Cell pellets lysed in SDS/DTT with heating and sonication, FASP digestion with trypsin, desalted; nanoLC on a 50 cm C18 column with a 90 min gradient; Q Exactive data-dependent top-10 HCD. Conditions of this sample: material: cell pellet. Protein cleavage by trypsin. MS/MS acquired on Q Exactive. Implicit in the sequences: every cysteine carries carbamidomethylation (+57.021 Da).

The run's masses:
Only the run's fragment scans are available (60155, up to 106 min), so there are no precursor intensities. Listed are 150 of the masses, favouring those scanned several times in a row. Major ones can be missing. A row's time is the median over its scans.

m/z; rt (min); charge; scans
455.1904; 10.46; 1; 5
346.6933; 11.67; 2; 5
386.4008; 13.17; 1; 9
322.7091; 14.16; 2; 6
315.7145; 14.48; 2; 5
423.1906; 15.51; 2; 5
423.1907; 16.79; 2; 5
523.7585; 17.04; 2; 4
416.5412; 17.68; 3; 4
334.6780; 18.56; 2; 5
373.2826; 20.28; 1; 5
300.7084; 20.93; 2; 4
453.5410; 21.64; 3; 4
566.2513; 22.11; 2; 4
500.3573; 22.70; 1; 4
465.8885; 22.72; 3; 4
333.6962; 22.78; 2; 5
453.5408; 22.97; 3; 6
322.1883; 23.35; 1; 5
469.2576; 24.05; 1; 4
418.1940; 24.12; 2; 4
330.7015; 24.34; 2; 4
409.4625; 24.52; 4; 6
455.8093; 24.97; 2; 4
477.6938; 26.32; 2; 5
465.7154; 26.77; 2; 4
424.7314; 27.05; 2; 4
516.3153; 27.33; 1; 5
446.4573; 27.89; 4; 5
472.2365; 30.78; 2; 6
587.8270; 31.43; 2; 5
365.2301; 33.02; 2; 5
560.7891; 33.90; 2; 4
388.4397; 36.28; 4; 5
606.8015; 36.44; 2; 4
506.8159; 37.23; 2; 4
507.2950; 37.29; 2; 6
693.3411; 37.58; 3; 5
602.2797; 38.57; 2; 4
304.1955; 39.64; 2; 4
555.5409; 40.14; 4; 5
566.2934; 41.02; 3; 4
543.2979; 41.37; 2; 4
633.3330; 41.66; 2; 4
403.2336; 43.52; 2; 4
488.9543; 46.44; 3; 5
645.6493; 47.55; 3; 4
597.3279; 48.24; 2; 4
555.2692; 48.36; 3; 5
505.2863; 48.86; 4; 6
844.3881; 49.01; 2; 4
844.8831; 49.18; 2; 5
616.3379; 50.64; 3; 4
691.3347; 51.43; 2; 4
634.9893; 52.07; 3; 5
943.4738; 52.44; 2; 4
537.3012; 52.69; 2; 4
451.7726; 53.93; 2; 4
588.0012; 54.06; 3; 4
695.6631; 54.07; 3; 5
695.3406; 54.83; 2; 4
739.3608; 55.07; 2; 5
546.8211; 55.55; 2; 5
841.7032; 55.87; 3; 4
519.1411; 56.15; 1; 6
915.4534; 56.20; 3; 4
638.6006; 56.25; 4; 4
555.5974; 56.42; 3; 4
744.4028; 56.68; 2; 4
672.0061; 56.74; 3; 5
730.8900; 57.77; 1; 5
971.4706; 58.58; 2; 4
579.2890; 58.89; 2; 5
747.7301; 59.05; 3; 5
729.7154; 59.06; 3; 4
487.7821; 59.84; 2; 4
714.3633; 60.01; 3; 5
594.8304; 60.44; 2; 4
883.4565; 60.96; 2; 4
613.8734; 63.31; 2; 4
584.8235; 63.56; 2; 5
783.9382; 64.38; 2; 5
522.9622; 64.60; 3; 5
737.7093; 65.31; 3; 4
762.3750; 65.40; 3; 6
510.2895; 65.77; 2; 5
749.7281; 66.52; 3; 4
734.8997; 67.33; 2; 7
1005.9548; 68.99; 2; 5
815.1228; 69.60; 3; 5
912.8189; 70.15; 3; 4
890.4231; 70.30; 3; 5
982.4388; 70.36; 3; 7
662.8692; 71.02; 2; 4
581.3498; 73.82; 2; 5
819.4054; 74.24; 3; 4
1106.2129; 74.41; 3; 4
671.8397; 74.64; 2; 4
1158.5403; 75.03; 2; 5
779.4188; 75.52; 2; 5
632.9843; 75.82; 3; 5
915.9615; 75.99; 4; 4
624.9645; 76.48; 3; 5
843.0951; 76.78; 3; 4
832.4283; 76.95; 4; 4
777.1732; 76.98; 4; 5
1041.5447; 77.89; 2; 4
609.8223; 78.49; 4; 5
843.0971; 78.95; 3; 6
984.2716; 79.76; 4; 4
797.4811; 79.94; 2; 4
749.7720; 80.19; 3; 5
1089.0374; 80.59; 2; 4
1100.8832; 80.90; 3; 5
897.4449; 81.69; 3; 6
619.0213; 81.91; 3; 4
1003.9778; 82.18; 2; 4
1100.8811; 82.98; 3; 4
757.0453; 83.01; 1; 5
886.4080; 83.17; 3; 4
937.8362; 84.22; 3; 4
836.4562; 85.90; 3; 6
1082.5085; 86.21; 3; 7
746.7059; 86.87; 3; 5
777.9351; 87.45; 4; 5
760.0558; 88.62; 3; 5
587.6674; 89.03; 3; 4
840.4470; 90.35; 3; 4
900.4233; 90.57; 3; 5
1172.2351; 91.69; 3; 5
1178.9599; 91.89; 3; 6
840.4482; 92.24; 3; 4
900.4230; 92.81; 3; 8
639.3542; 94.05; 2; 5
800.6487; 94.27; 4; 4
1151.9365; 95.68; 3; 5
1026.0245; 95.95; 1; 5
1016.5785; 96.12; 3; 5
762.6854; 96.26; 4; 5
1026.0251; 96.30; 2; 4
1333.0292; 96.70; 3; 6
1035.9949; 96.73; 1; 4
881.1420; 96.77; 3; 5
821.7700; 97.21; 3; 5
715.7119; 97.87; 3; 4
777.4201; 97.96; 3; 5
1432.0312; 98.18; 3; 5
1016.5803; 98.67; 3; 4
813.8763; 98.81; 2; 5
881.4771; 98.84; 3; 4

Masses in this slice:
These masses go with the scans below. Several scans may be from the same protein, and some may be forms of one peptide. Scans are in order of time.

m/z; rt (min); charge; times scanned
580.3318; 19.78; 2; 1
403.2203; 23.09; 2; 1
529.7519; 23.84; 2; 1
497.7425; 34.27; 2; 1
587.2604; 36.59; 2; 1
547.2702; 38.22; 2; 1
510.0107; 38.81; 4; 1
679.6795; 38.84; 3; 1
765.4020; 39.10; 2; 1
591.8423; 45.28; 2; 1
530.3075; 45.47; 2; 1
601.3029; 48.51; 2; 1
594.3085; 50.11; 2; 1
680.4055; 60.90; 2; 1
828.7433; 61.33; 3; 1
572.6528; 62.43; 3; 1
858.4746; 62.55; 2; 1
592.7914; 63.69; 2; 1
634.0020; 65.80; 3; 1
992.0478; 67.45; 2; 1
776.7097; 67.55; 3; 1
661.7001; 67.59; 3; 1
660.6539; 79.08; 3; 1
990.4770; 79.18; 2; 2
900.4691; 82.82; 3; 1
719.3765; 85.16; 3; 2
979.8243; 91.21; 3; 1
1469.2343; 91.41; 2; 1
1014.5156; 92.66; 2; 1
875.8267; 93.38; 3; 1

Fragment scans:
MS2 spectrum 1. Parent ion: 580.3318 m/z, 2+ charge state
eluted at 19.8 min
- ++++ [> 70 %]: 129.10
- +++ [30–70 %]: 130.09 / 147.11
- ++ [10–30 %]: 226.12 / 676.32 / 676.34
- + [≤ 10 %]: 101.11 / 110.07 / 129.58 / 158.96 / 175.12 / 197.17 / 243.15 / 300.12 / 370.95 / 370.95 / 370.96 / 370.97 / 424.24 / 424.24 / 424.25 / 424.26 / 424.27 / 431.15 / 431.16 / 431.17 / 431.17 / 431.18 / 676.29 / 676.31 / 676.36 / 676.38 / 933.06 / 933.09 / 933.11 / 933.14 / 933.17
ID: no confident match

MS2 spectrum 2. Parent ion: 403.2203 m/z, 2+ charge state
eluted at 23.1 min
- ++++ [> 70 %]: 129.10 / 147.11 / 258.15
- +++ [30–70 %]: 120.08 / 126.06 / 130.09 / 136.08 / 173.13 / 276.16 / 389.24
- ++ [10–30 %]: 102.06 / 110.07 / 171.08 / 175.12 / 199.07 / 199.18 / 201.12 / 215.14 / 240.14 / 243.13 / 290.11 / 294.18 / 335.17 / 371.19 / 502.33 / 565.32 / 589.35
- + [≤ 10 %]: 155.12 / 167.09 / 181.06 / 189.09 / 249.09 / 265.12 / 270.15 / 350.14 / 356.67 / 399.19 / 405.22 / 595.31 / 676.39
ID: ESSLIEK - 99%
Fragment annotation: {"y1": 147.11, "y2": 276.16, "y3": 389.24, "y4": 502.33, "y5": 589.35, "y6": 676.39, "y1-H2O": 129.10, "y1-NH3": 130.09, "y2-H2O": 258.15, "b2-H2O": 199.07, "b4-H2O": 399.19, "a1": 102.06, "a2": 189.09, "int. SL-CO": 173.13, "int. SL": 201.12, "int. IE-CO": 215.14, "int. IE": 243.13}

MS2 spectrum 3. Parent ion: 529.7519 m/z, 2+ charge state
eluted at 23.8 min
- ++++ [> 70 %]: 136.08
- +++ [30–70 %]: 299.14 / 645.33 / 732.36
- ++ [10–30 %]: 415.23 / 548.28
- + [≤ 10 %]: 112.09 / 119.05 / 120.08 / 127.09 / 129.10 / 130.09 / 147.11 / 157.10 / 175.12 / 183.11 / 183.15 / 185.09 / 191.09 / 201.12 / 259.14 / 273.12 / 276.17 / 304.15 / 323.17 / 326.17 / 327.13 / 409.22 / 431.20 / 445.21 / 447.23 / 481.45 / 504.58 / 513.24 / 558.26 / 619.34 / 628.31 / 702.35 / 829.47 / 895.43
ID: YYSPTGNTR - 99%
Fragment annotation: {"y1": 175.12, "y2": 276.17, "y4": 447.23, "y5": 548.28, "y6": 645.33, "y6 2+": 323.17, "y7": 732.36, "y8": 895.43, "b2": 327.13, "y2-NH3": 259.14, "a2": 299.14, "int. SP-CO": 157.10, "int. SP": 185.09, "int. TGN": 273.12, "immonium R-NH3": 112.09, "immonium Y": 136.08}

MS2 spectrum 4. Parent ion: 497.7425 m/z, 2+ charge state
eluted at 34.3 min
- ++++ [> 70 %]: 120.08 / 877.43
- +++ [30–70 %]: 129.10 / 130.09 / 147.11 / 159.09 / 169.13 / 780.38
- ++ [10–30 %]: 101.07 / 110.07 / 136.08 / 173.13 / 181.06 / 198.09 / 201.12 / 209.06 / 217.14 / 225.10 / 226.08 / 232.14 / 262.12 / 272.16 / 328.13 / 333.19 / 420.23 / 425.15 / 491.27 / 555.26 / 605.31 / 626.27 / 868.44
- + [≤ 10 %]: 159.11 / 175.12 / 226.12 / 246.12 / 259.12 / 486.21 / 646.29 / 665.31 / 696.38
ID: QNFNASWK - 99%
Fragment annotation: {"y1": 147.11, "y2": 333.19, "y3": 420.23, "y4": 491.27, "y5": 605.31, "y1-H2O": 129.10, "y1-NH3": 130.09, "b2-H2O": 225.10, "b2-NH3": 226.08, "b4-H2O": 486.21, "a1": 101.07, "int. NF": 262.12, "immonium F": 120.08, "immonium W": 159.09}

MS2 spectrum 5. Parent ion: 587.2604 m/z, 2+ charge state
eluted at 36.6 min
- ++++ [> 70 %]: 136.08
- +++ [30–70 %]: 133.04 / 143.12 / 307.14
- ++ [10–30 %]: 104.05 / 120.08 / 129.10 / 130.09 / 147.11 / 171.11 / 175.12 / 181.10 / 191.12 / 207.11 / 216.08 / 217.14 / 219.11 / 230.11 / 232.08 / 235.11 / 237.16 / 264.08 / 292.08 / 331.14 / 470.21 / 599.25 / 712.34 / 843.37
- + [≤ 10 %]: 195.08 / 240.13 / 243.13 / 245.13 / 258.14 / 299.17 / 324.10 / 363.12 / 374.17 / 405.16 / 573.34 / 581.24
ID: VACMIEYCK - 99%
Fragment annotation: {"y1": 147.11, "y2": 307.14, "y3": 470.21, "y4": 599.25, "y5": 712.34, "y6": 843.37, "b2": 171.11, "b3": 331.14, "y1-H2O": 129.10, "y1-NH3": 130.09, "y4-H2O": 581.24, "a2": 143.12, "int. MI-CO": 217.14, "int. AC": 232.08, "int. IE": 243.13, "int. MI": 245.13, "int. CM-CO": 264.08, "int. CM": 292.08, "int. YC": 324.10, "int. ACM": 363.12, "int. MIE": 374.17, "int. CMI": 405.16, "immonium M": 104.05, "immonium C(cam)": 133.04, "immonium Y": 136.08}

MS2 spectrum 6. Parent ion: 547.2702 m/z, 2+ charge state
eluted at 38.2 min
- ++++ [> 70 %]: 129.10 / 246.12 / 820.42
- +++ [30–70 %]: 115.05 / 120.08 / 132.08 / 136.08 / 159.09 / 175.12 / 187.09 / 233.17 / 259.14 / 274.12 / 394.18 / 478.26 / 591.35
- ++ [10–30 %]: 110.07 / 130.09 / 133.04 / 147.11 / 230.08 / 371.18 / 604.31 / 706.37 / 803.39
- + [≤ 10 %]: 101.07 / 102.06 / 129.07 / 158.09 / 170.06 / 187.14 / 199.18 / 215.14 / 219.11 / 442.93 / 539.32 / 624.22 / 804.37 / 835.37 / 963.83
ID: SWNDITTTR - 99%
Fragment annotation: {"y1": 175.12, "y4": 478.26, "y5": 591.35, "y6": 706.37, "y7": 820.42, "b2": 274.12, "y1-NH3": 158.09, "y2-NH3": 259.14, "y7-NH3": 803.39, "a2": 246.12, "int. IT-CO": 187.14, "int. IT": 215.14, "int. ND": 230.08, "immonium W": 159.09}

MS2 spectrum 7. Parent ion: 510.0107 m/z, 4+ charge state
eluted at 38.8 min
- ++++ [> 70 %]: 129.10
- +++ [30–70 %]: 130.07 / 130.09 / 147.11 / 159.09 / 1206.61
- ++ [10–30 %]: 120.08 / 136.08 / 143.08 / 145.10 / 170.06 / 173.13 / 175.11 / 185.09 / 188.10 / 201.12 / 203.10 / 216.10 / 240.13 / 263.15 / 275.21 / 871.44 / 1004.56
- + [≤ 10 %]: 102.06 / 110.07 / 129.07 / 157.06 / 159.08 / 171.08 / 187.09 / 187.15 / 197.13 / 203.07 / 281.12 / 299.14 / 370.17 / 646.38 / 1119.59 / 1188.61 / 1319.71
ID: NTTAWGSLSDTEKEELKK - 90%
Fragment annotation: {"y1": 147.11, "y2": 275.21, "y5": 646.38, "y8": 1004.56, "y9": 1119.59, "y10": 1206.61, "y11": 1319.71, "b2": 216.10, "y1-H2O": 129.10, "y1-NH3": 130.09, "y10-H2O": 1188.61, "b3-H2O": 299.14, "b4-H2O": 370.17, "a2": 188.10, "int. SL-CO": 173.13, "int. TT-CO": 175.11, "int. TT-H2O": 185.09, "int. SL": 201.12, "int. SD": 203.07, "int. TT": 203.10, "immonium E": 102.06, "immonium W": 159.09}

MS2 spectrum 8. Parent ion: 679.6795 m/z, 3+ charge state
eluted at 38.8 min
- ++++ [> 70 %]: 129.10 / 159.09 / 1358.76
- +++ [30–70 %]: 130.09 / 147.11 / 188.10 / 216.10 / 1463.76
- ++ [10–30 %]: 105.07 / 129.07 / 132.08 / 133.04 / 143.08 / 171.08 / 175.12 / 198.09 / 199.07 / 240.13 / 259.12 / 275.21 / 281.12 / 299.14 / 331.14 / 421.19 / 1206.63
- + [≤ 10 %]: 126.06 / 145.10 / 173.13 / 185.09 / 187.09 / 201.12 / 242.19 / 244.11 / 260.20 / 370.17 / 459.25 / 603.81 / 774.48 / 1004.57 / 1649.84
The same neutral mass as scan 7, at another charge and at about the same time. Recurring here: that scan's b2, y1, y2, y8 and y10.
ID: NTTAWGSLSDTEKEELKK - 90%
Fragment annotation: {"y1": 147.11, "y2": 275.21, "y6": 774.48, "y8": 1004.57, "y10": 1206.63, "y10 2+": 603.81, "y13": 1463.76, "y14": 1649.84, "b2": 216.10, "y1-H2O": 129.10, "y1-NH3": 130.09, "b2-H2O": 198.09, "b2-NH3": 199.07, "b3-H2O": 299.14, "b4-H2O": 370.17, "a2": 188.10, "int. SL-CO": 173.13, "int. SL": 201.12, "int. LK": 242.19, "int. WG": 244.11, "int. WGS": 331.14, "immonium W": 159.09}

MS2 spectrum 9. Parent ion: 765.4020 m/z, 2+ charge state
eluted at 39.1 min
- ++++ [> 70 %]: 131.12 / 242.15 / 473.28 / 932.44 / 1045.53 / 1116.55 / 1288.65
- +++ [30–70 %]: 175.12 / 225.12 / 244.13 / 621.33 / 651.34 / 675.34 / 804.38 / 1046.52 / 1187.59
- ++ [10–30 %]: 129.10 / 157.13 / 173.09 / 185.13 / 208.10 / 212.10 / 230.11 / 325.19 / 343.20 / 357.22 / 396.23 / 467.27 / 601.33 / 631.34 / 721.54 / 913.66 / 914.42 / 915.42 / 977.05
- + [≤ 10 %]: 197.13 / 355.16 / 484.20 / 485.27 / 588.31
ID: LQTAALQESDNLAR - 99%
Fragment annotation: {"y1": 175.12, "y4": 473.28, "y5": 588.31, "y6": 675.34, "y7": 804.38, "y8": 932.44, "y9": 1045.53, "y10": 1116.55, "y11": 1187.59, "y12": 1288.65, "b2": 242.15, "b3": 343.20, "b5": 485.27, "y8-H2O": 914.42, "y8-NH3": 915.42, "b2-NH3": 225.12, "b3-H2O": 325.19, "b4-H2O": 396.23, "b5-H2O": 467.27, "int. AL-CO": 157.13, "int. TA": 173.09, "int. AL": 185.13, "int. QT-H2O": 212.10, "int. QT": 230.11, "int. TAA": 244.13, "int. TAAL": 357.22}

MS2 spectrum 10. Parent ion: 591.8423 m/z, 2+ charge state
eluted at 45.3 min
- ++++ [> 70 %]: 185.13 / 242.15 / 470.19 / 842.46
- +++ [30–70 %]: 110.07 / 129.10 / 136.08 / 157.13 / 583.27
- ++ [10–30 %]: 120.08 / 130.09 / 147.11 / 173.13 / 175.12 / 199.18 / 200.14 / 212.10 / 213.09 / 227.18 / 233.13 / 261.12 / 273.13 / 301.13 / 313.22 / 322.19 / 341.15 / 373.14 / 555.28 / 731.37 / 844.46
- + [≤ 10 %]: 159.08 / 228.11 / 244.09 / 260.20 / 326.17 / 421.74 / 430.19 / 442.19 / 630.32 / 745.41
ID: IAGVPNEEILK - 99%
Fragment annotation: {"y1": 147.11, "y2": 260.20, "y6": 745.41, "y7": 842.46, "y7 2+": 421.74, "b2": 185.13, "b3": 242.15, "y1-H2O": 129.10, "y1-NH3": 130.09, "a2": 157.13, "int. PNE": 341.15, "int. NEE": 373.14, "int. PNEE": 470.19, "int. PNEEI": 583.27}

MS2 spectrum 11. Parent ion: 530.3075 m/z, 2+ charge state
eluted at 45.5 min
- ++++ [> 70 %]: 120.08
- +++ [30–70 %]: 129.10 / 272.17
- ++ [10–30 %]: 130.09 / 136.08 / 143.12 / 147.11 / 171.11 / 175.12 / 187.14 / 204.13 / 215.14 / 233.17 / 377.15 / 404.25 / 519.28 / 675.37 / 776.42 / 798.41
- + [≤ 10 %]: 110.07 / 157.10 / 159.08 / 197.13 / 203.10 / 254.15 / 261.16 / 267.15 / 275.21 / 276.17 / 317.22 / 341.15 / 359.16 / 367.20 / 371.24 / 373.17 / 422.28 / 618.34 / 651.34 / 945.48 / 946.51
ID: LGLTGVDSIGK - 99%
Fragment annotation: {"y1": 147.11, "y2": 204.13, "y3": 317.22, "y4": 404.25, "y5": 519.28, "y7": 675.37, "y8": 776.42, "b2": 171.11, "y1-H2O": 129.10, "y1-NH3": 130.09, "a2": 143.12, "int. GVDS": 359.16, "int. TGVD": 373.17}

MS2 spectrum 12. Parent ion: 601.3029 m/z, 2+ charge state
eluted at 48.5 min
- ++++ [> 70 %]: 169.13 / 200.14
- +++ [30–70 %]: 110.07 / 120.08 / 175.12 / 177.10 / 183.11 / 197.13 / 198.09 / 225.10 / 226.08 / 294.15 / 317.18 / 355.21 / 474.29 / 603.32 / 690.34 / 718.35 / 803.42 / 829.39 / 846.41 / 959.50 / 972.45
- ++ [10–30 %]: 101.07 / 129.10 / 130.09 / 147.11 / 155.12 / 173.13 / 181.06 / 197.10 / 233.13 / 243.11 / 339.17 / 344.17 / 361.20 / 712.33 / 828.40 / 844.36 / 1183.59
ID: QNIQDELWR - 99%
Fragment annotation: {"y1": 175.12, "y2": 361.20, "y3": 474.29, "y4": 603.32, "y5": 718.35, "y6": 846.41, "y7": 959.50, "b2": 243.11, "y2-NH3": 344.17, "y6-H2O": 828.40, "y6-NH3": 829.39, "b2-H2O": 225.10, "b2-NH3": 226.08, "b3-NH3": 339.17, "a1": 101.07}

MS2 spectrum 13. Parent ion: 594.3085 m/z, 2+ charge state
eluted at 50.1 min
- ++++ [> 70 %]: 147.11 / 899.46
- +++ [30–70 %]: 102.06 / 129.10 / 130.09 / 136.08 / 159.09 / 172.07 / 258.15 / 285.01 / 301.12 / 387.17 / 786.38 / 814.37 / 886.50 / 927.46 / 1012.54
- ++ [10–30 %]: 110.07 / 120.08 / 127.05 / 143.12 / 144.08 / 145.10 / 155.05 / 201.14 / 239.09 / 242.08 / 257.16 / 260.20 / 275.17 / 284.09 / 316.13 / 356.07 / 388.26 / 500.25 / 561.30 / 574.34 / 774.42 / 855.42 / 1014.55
ID: NGELAEWIQK - 99%
Fragment annotation: {"y1": 147.11, "y2": 275.17, "y3": 388.26, "y4": 574.34, "y6": 774.42, "b2": 172.07, "b3": 301.12, "y1-H2O": 129.10, "y1-NH3": 130.09, "y2-H2O": 257.16, "y2-NH3": 258.15, "b2-NH3": 155.05, "b3-NH3": 284.09, "a2": 144.08, "int. AEW": 387.17, "int. LAEW": 500.25, "immonium E": 102.06, "immonium W": 159.09}

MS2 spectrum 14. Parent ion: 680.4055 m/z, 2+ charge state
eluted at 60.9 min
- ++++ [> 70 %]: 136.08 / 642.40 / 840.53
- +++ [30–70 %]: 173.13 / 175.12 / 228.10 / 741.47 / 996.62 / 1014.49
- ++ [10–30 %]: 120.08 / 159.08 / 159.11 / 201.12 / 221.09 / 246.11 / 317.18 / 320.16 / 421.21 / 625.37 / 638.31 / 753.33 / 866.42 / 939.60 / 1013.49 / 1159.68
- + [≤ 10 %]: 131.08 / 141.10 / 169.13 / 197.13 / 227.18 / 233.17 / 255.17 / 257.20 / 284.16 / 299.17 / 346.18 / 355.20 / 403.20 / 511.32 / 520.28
ID: SLYGVVVPVSALR - 99%
Fragment annotation: {"y1": 175.12, "y6": 642.40, "y7": 741.47, "y8": 840.53, "y9": 939.60, "y10": 996.62, "y11": 1159.68, "b2": 201.12, "b4": 421.21, "b5": 520.28, "y6-NH3": 625.37, "b3-H2O": 346.18, "b4-H2O": 403.20, "a2": 173.13, "int. VP-CO": 169.13, "int. VP": 197.13, "int. YG": 221.09, "int. PVS": 284.16, "int. YGV": 320.16, "int. PVSA": 355.20, "immonium Y": 136.08}
Looks chimeric with: TGSVFLDNWYR, charge 2, m/z 679.33; its peaks: b2 159.08, b3 246.11, y4 638.31, y5 753.33, y6 866.42, y7 1013.49

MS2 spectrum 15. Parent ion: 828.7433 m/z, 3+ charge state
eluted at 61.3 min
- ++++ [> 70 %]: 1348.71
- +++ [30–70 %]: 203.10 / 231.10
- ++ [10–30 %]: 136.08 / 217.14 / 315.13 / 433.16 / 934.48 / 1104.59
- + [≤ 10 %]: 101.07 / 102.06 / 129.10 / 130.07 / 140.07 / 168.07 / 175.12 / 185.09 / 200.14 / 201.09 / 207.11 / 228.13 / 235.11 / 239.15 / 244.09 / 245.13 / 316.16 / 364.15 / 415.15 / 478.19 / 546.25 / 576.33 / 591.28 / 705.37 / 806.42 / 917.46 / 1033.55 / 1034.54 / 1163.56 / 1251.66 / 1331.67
ID: TESDIYAENLPFAVQTELCKR - 99%
Fragment annotation: {"y1": 175.12, "y4": 576.33, "y5": 705.37, "y6": 806.42, "y7": 934.48, "y8": 1033.55, "y9": 1104.59, "y10": 1251.66, "y11": 1348.71, "b2": 231.10, "b4": 433.16, "y7-NH3": 917.46, "y11-NH3": 1331.67, "b4-H2O": 415.15, "a2": 203.10, "int. NL-CO": 200.14, "int. AE": 201.09, "int. YA-CO": 207.11, "int. PF-CO": 217.14, "int. NL": 228.13, "int. YA": 235.11, "int. EN": 244.09, "int. PF": 245.13, "int. AEN": 315.13, "int. YAE": 364.15, "int. YAEN": 478.19, "immonium Q": 101.07, "immonium E": 102.06, "immonium Y": 136.08}

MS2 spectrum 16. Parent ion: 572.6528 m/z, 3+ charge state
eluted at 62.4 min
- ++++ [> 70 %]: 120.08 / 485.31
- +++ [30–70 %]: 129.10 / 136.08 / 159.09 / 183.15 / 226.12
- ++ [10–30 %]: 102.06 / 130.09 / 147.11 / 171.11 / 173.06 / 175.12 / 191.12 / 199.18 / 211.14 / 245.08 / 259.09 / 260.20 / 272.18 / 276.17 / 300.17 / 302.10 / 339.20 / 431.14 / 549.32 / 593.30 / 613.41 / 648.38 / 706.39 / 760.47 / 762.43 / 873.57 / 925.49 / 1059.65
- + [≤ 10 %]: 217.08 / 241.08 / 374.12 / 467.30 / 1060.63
ID: IGDEELWLFKPQIK - 99%
Fragment annotation: {"y1": 147.11, "y2": 260.20, "y4": 485.31, "y5": 613.41, "y6": 760.47, "y7": 873.57, "y8": 1059.65, "b2": 171.11, "y1-H2O": 129.10, "y1-NH3": 130.09, "y4-H2O": 467.30, "int. GDE": 302.10, "int. PQI": 339.20, "int. DEE": 374.12, "int. GDEE": 431.14, "immonium E": 102.06, "immonium F": 120.08, "immonium W": 159.09}
Looks chimeric with: AFYNVFNLR, charge 2, m/z 572.30; its peaks: y1 175.12, y4 549.32, y5 648.38, y6 762.43, y7 925.49

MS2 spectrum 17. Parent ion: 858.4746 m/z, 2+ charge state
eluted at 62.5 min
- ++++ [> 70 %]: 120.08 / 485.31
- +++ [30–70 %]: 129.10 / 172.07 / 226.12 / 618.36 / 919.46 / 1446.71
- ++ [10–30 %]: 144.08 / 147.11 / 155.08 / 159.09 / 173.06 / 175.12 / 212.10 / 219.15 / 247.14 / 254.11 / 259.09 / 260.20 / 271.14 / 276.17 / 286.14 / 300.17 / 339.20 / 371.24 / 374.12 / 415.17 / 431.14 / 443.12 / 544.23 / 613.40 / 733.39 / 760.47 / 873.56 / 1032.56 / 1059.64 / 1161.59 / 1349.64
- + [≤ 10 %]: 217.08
Same neutral mass as scan 16, in a different charge state and at about the same time. Shared peaks include scan 16's y1, y2, y4, y5, y6, y7 and y8.
ID: IGDEELWLFKPQIK - 99%
Fragment annotation: {"y1": 147.11, "y2": 260.20, "y4": 485.31, "y5": 613.40, "y6": 760.47, "y7": 873.56, "y8": 1059.64, "b3": 286.14, "b5": 544.23, "y1-H2O": 129.10, "int. PQI": 339.20, "int. DEE": 374.12, "int. GDEE": 431.14, "immonium F": 120.08, "immonium W": 159.09}
Looks chimeric with: NGVPGMEIWDTQTLR, charge 2, m/z 858.93; its peaks: b2 172.07, y1 175.12, b3 271.14, y5 618.36, y6 733.39, y7 919.46, y9 1161.59, y12 1446.71

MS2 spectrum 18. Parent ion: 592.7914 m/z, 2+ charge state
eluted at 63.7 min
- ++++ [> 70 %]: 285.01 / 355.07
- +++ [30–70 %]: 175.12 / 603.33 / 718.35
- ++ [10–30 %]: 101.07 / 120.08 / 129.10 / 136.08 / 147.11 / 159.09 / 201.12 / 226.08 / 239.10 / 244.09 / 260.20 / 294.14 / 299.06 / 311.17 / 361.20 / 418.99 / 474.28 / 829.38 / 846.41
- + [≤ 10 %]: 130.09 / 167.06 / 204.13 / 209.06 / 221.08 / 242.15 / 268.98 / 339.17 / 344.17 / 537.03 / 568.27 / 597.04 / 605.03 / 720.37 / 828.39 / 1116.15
Compared with scan 12, this peptide measures about 17.02 Da lighter. The peaks in common include scan 12's y1, y2, y3, y4, y5 and y6. Shifted by that mass: scan 12's b2 to 226.08.
ID: [Gln->pyro-Glu]-QNIQDELWR - 99%
Fragment annotation: {"y1": 175.12, "y2": 361.20, "y3": 474.28, "y4": 603.33, "y5": 718.35, "y6": 846.41, "b2": 226.08, "b3": 339.17, "y2-NH3": 344.17, "y6-H2O": 828.39, "y6-NH3": 829.38, "b2-NH3": 209.06, "a3": 311.17, "immonium Q": 101.07, "immonium W": 159.09}

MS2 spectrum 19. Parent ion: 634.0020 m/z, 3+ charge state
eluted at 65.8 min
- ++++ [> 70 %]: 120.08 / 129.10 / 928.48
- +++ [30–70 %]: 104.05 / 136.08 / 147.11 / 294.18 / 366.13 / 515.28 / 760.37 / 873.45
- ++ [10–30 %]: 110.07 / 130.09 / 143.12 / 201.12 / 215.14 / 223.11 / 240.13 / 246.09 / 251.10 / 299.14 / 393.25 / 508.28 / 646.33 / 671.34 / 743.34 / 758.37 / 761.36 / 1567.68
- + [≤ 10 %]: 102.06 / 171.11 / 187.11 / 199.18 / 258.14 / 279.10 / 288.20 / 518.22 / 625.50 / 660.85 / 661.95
ID: KVESAMNLVGLSYDVFK - 99%
Fragment annotation: {"y1": 147.11, "y2": 294.18, "y3": 393.25, "y4": 508.28, "y5": 671.34, "y6": 758.37, "y8": 928.48, "b5": 515.28, "b5 2+": 258.14, "b6": 646.33, "b7": 760.37, "b8": 873.45, "y1-H2O": 129.10, "y1-NH3": 130.09, "b7-NH3": 743.34, "int. GL-CO": 143.12, "int. GL": 171.11, "int. LS": 201.12, "int. SY-CO": 223.11, "int. MN": 246.09, "int. SY": 251.10, "int. YD": 279.10, "int. SYD": 366.13, "immonium E": 102.06, "immonium M": 104.05, "immonium F": 120.08, "immonium Y": 136.08}

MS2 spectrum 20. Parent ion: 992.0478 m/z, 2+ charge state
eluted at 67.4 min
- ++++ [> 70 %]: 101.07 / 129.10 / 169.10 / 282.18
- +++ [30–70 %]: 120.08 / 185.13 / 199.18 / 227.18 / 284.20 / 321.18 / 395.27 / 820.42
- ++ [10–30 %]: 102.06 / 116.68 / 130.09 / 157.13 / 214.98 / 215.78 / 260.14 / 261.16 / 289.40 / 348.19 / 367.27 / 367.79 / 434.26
ID: ILQPALLVADEPSAMLSSK - 60%; else none of these - 40%
Fragment annotation: {"y3": 321.18, "y4": 434.26, "y8": 820.42, "b2": 227.18, "y1-H2O": 129.10, "y1-NH3": 130.09, "a2": 199.18, "int. PAL": 282.18, "int. LVA": 284.20, "int. PALL": 395.27, "immonium Q": 101.07, "immonium E": 102.06}

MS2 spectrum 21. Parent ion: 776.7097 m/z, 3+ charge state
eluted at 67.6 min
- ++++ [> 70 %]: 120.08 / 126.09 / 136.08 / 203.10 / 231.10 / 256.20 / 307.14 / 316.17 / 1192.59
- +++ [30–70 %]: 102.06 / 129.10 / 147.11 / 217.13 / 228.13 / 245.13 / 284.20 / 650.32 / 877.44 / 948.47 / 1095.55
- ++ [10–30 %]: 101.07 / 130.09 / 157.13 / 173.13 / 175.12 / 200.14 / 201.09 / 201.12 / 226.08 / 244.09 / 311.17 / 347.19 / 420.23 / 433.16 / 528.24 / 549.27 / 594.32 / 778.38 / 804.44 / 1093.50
Relative to scan 15, this peptide measures about 156.10 Da lighter. Recurring here: that scan's b2 and b4. Moved by the same mass: scan 15's y4 to 420.23 (y3 here), y5 to 549.27 (y4 here), y6 to 650.32 (y5 here), y7 to 778.38 (y6 here), y8 to 877.44 (y7 here).
ID: TESDIYAENLPFAVQTELCK - 99%
Fragment annotation: {"y1": 147.11, "y2": 307.14, "y3": 420.23, "y4": 549.27, "y5": 650.32, "y6": 778.38, "y7": 877.44, "y8": 948.47, "y9": 1095.55, "y10": 1192.59, "b2": 231.10, "b4": 433.16, "y1-H2O": 129.10, "y1-NH3": 130.09, "b5-H2O": 528.24, "a2": 203.10, "int. NL-CO": 200.14, "int. AE": 201.09, "int. PF-CO": 217.13, "int. EN-H2O": 226.08, "int. NL": 228.13, "int. EN": 244.09, "int. PF": 245.13, "int. PFA": 316.17, "immonium Q": 101.07, "immonium E": 102.06, "immonium F": 120.08, "immonium Y": 136.08}

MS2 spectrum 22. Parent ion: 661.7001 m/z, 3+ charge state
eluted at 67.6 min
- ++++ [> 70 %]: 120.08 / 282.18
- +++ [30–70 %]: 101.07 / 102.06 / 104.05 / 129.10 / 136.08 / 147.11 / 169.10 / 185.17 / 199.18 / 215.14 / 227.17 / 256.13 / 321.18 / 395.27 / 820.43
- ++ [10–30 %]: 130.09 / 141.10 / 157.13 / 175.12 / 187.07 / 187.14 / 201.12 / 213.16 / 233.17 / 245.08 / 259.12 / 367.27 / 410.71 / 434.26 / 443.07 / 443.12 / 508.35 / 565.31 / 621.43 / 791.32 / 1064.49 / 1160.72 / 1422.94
ID: ILQPALLVADEPSAMLSSK - 90%
Fragment annotation: {"y1": 147.11, "y3": 321.18, "y4": 434.26, "y5": 565.31, "y8": 820.43, "y8 2+": 410.71, "y10": 1064.49, "b2": 227.17, "y1-H2O": 129.10, "y1-NH3": 130.09, "a2": 199.18, "int. PSA": 256.13, "int. PAL": 282.18, "int. PALL": 395.27, "immonium Q": 101.07, "immonium E": 102.06, "immonium M": 104.05}

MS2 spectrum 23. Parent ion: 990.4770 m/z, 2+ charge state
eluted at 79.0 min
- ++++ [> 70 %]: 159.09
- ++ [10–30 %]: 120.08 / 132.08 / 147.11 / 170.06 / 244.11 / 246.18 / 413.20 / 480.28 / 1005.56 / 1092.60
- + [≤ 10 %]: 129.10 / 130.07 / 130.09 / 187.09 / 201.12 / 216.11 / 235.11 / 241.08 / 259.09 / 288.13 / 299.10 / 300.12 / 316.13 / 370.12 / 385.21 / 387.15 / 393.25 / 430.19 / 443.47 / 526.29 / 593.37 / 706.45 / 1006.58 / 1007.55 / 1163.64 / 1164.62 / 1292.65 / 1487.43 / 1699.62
ID: GWWEEEASPSDILSFVK - 98%
Fragment annotation: {"y1": 147.11, "y2": 246.18, "y3": 393.25, "y4": 480.28, "y5": 593.37, "y6": 706.45, "y9": 1005.56, "y10": 1092.60, "y11": 1163.64, "b2": 244.11, "b3": 430.19, "y1-H2O": 129.10, "y1-NH3": 130.09, "a2": 216.11, "int. LS": 201.12, "int. SF": 235.11, "int. EE-H2O": 241.08, "int. EE": 259.09, "int. WE-CO": 288.13, "int. PSD": 300.12, "int. WE": 316.13, "int. SPSD": 387.15, "int. PSDI": 413.20, "int. PSDIL": 526.29, "immonium F": 120.08, "immonium W": 159.09}

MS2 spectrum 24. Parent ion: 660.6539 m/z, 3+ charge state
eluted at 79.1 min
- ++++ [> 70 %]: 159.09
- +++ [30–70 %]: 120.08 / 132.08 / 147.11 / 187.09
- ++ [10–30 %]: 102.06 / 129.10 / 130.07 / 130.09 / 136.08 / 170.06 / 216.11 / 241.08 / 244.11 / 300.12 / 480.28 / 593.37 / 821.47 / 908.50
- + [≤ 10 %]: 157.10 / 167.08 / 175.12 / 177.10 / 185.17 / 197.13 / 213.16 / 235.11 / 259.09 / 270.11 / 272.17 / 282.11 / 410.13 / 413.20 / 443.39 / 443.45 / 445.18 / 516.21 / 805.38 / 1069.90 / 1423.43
The same neutral mass as scan 23, in a different charge state and at about the same time. Shared peaks include that scan's b2, y1, y4 and y5.
ID: GWWEEEASPSDILSFVK - 90%
Fragment annotation: {"y1": 147.11, "y3 2+": 197.13, "y4": 480.28, "y5": 593.37, "y7": 821.47, "b2": 244.11, "y1-H2O": 129.10, "y1-NH3": 130.09, "a2": 216.11, "int. SF": 235.11, "int. EE-H2O": 241.08, "int. EE": 259.09, "int. PSD-H2O": 282.11, "int. PSD": 300.12, "int. PSDI": 413.20, "immonium E": 102.06, "immonium F": 120.08, "immonium W": 159.09}

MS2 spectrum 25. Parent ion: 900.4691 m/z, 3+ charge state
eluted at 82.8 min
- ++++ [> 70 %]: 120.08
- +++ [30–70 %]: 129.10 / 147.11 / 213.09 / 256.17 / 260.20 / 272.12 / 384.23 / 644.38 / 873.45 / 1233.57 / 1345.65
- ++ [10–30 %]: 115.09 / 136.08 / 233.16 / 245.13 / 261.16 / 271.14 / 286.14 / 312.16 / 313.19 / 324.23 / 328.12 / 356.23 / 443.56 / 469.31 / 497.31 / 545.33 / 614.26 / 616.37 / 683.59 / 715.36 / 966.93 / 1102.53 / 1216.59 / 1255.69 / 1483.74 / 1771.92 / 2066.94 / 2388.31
ID: AALAGIFIADPDVVLMDNPCAGLDIK - 90%
Fragment annotation: {"y1": 147.11, "y2": 260.20, "y5": 545.33, "y6": 616.37, "y8": 873.45, "y10": 1102.53, "y11": 1233.57, "b3": 256.17, "b5": 384.23, "b6": 497.31, "b7": 644.38, "y1-H2O": 129.10, "a2": 115.09, "a5": 356.23, "int. DP": 213.09, "int. IF-CO": 233.16, "int. LM": 245.13, "int. IF": 261.16, "int. GLD": 286.14, "int. PDV": 312.16, "int. ALAG": 313.19, "int. DPD": 328.12, "int. PCAGLD": 614.26, "immonium F": 120.08}

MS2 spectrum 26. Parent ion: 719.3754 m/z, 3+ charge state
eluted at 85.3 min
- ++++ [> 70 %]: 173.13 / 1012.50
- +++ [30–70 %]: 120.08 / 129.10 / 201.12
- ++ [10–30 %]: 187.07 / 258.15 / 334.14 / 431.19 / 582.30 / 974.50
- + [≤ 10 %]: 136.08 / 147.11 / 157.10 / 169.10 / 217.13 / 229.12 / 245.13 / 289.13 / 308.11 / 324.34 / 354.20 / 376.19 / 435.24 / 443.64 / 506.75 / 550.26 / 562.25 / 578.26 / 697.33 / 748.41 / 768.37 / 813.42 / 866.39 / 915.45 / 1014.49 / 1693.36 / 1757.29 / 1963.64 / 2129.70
ID: SLGVGEFLDLIPFADFCKK - 99%
Fragment annotation: {"y1": 147.11, "y3": 435.24, "y4": 582.30, "y5": 697.33, "y6": 768.37, "y7": 915.45, "y8": 1012.50, "y8 2+": 506.75, "b2": 201.12, "b3": 258.15, "y1-H2O": 129.10, "a2": 173.13, "int. GV": 157.10, "int. GE": 187.07, "int. PF-CO": 217.13, "int. LD": 229.12, "int. PF": 245.13, "int. CK": 289.13, "int. FC": 308.11, "int. GEF": 334.14, "int. FLD": 376.19, "int. PFAD": 431.19, "int. PFADF": 578.26, "immonium F": 120.08}

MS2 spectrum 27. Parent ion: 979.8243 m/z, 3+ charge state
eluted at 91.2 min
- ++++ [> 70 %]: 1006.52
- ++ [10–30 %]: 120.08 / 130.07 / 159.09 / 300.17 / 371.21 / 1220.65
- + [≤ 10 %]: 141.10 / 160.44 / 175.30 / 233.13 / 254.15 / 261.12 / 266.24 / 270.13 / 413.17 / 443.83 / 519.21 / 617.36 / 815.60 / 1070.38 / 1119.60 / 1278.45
ID: IWAIPEGECTGFLGWTIPYEEILSR - 90%
Fragment annotation: {"y5": 617.36, "y8": 1006.52, "y9": 1119.60, "y10": 1220.65, "b2": 300.17, "b3": 371.21, "int. PY-CO": 233.13, "int. PY": 261.12, "int. PEGE": 413.17, "int. PYEE": 519.21, "immonium F": 120.08, "immonium W": 159.09}

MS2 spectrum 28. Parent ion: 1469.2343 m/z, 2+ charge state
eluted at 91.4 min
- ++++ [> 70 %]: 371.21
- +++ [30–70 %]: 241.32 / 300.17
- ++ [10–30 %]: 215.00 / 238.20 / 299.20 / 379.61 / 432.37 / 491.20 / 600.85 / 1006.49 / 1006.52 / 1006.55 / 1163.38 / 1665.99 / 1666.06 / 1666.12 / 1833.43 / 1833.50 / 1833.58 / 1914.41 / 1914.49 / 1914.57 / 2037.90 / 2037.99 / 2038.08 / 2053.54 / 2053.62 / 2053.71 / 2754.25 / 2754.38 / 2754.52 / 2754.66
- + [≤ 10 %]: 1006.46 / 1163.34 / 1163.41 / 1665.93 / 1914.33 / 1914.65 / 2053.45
Same neutral mass as scan 27, at another charge and at about the same time. The peaks in common include scan 27's b2, b3 and y8.
ID: IWAIPEGECTGFLGWTIPYEEILSR - 60%; else none of these - 40%
Fragment annotation: {"y8": 1006.52, "b2": 300.17, "b3": 371.21}

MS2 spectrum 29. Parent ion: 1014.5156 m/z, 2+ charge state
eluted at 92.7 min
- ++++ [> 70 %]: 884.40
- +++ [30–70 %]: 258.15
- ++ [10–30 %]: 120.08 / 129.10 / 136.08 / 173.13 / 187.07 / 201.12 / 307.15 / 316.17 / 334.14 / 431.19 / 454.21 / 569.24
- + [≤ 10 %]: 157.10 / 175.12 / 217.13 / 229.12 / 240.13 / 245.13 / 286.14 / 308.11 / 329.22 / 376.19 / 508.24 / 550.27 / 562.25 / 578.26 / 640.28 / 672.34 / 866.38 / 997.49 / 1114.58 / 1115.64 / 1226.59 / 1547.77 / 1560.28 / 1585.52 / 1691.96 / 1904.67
Compared with scan 26, this peptide measures about 128.09 Da lighter. Recurring here: scan 26's b2 and b3. Moved by the same mass: scan 26's y3 to 307.15 (y2 here), y4 to 454.21 (y3 here), y5 to 569.24 (y4 here), y6 to 640.28 (y5 here), y8 to 884.40 (y7 here).
ID: SLGVGEFLDLIPFADFCK - 90%
Fragment annotation: {"y2": 307.15, "y3": 454.21, "y4": 569.24, "y5": 640.28, "y7": 884.40, "y8": 997.49, "b2": 201.12, "b3": 258.15, "y1-H2O": 129.10, "y7-H2O": 866.38, "b3-H2O": 240.13, "b7-H2O": 672.34, "a2": 173.13, "int. GV": 157.10, "int. GE": 187.07, "int. PF-CO": 217.13, "int. LD": 229.12, "int. PF": 245.13, "int. VGE": 286.14, "int. FC": 308.11, "int. PFA": 316.17, "int. GEF": 334.14, "int. FLD": 376.19, "int. PFAD": 431.19, "int. PFADF": 578.26, "immonium F": 120.08}

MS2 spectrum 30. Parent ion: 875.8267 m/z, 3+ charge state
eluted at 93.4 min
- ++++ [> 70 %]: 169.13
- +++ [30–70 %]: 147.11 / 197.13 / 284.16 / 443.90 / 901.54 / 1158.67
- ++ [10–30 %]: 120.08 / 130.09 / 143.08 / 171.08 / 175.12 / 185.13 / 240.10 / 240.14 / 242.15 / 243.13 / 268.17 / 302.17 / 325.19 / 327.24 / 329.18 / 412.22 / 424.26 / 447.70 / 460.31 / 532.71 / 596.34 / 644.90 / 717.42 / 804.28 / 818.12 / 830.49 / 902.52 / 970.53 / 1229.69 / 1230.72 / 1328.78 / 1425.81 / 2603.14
ID: STLAACLAGLIEPVAGSIALEQSLIK - 90%
Fragment annotation: {"y1": 147.11, "y4": 460.31, "y6": 717.42, "y7": 830.49, "y8": 901.54, "y11": 1158.67, "y12": 1229.69, "y13": 1328.78, "y14": 1425.81, "b3": 302.17, "y1-NH3": 130.09, "b2-H2O": 171.08, "b3-H2O": 284.16, "int. LAG": 242.15, "int. PVA": 268.17, "int. PVAG": 325.19, "int. QSL": 329.18}

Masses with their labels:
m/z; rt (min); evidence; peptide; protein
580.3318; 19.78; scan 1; unlabelled; -
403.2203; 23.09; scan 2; ESSLIEK; 4-alpha-glucanotransferase (A0A0B7GU09)
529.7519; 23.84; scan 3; YYSPTGNTR; Cobalt transport protein (A0A0B7H180)
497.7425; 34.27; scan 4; QNFNASWK; 4-alpha-glucanotransferase (A0A0B7GU09)
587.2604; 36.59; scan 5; VACMIEYCK; Cobalt transport protein (A0A0B7H180)
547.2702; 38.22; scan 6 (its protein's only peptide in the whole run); SWNDITTTR; fliE (rests on one peptide)
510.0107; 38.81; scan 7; NTTAWGSLSDTEKEELKK; 4-alpha-glucanotransferase (A0A0B7GU09)
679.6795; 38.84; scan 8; NTTAWGSLSDTEKEELKK; 4-alpha-glucanotransferase (A0A0B7GU09)
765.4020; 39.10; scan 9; LQTAALQESDNLAR; dnaX
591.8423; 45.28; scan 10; IAGVPNEEILK; Cobalt transport protein (A0A0B7H180)
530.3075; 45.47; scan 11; LGLTGVDSIGK; dnaX
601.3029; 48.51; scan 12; QNIQDELWR; 4-alpha-glucanotransferase (A0A0B7GU09)
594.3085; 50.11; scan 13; NGELAEWIQK; 4-alpha-glucanotransferase (A0A0B7GU09)
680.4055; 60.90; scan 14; SLYGVVVPVSALR; 4-alpha-glucanotransferase (A0A0B7GU09)
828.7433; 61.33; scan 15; TESDIYAENLPFAVQTELCKR; 4-alpha-glucanotransferase (A0A0B7GU09)
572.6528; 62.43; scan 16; IGDEELWLFKPQIK; 4-alpha-glucanotransferase (A0A0B7GU09)
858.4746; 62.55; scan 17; IGDEELWLFKPQIK; 4-alpha-glucanotransferase (A0A0B7GU09)
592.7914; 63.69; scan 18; [Gln->pyro-Glu]-QNIQDELWR; 4-alpha-glucanotransferase (A0A0B7GU09)
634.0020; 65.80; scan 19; KVESAMNLVGLSYDVFK; Cobalt transport protein (A0A0B7H180)
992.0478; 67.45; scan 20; ILQPALLVADEPSAMLSSK (uncertain); Cobalt transport protein (A0A0B7H180), if the peptide is right
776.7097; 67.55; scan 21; TESDIYAENLPFAVQTELCK; 4-alpha-glucanotransferase (A0A0B7GU09)
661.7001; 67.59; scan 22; ILQPALLVADEPSAMLSSK; Cobalt transport protein (A0A0B7H180)
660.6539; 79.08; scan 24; GWWEEEASPSDILSFVK; 4-alpha-glucanotransferase (A0A0B7GU09)
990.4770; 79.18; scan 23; GWWEEEASPSDILSFVK; 4-alpha-glucanotransferase (A0A0B7GU09)
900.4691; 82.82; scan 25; AALAGIFIADPDVVLMDNPCAGLDIK; Cobalt transport protein (A0A0B7H180)
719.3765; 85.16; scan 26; SLGVGEFLDLIPFADFCKK; 4-alpha-glucanotransferase (A0A0B7GU09)
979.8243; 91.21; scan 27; IWAIPEGECTGFLGWTIPYEEILSR; 4-alpha-glucanotransferase (A0A0B7GU09)
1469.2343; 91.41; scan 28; IWAIPEGECTGFLGWTIPYEEILSR (uncertain); 4-alpha-glucanotransferase (A0A0B7GU09), if the peptide is right
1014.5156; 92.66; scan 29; SLGVGEFLDLIPFADFCK; 4-alpha-glucanotransferase (A0A0B7GU09)
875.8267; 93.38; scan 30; STLAACLAGLIEPVAGSIALEQSLIK; Cobalt transport protein (A0A0B7H180)

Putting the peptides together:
- Scans 2, 4, 7, 8, 12, 13, 14, 15, 16, 17, 18, 21, 23, 24, 26, 27 and 29: 13 peptides of 4-alpha-glucanotransferase (FUT82_07830, A0A0B7GU09, Treponema phagedenis). These scans cover residues 9-21, 25-43, 135-144, 160-167, 306-330, 377-411, 438-455, 461-469, 551-567 and 668-674 of its 682 residues. Scan 28 may belong here too.
- Scans 3, 5, 10, 19, 22, 25 and 30: 7 peptides of Cobalt transport protein (TPHV1_510047, A0A0B7H180, Treponema phagedenis). These scans cover residues 46-71, 123-131, 158-176, 345-372, 387-412 and 703-711 of its 738 residues. Scan 20 may belong here too.
- Scans 9 and 11: 2 peptides of DNA polymerase III subunit gamma/tau (dnaX, A0A0B7GUA2, Treponema phagedenis). These scans cover residues 241-251 and 450-463 of its 589 residues.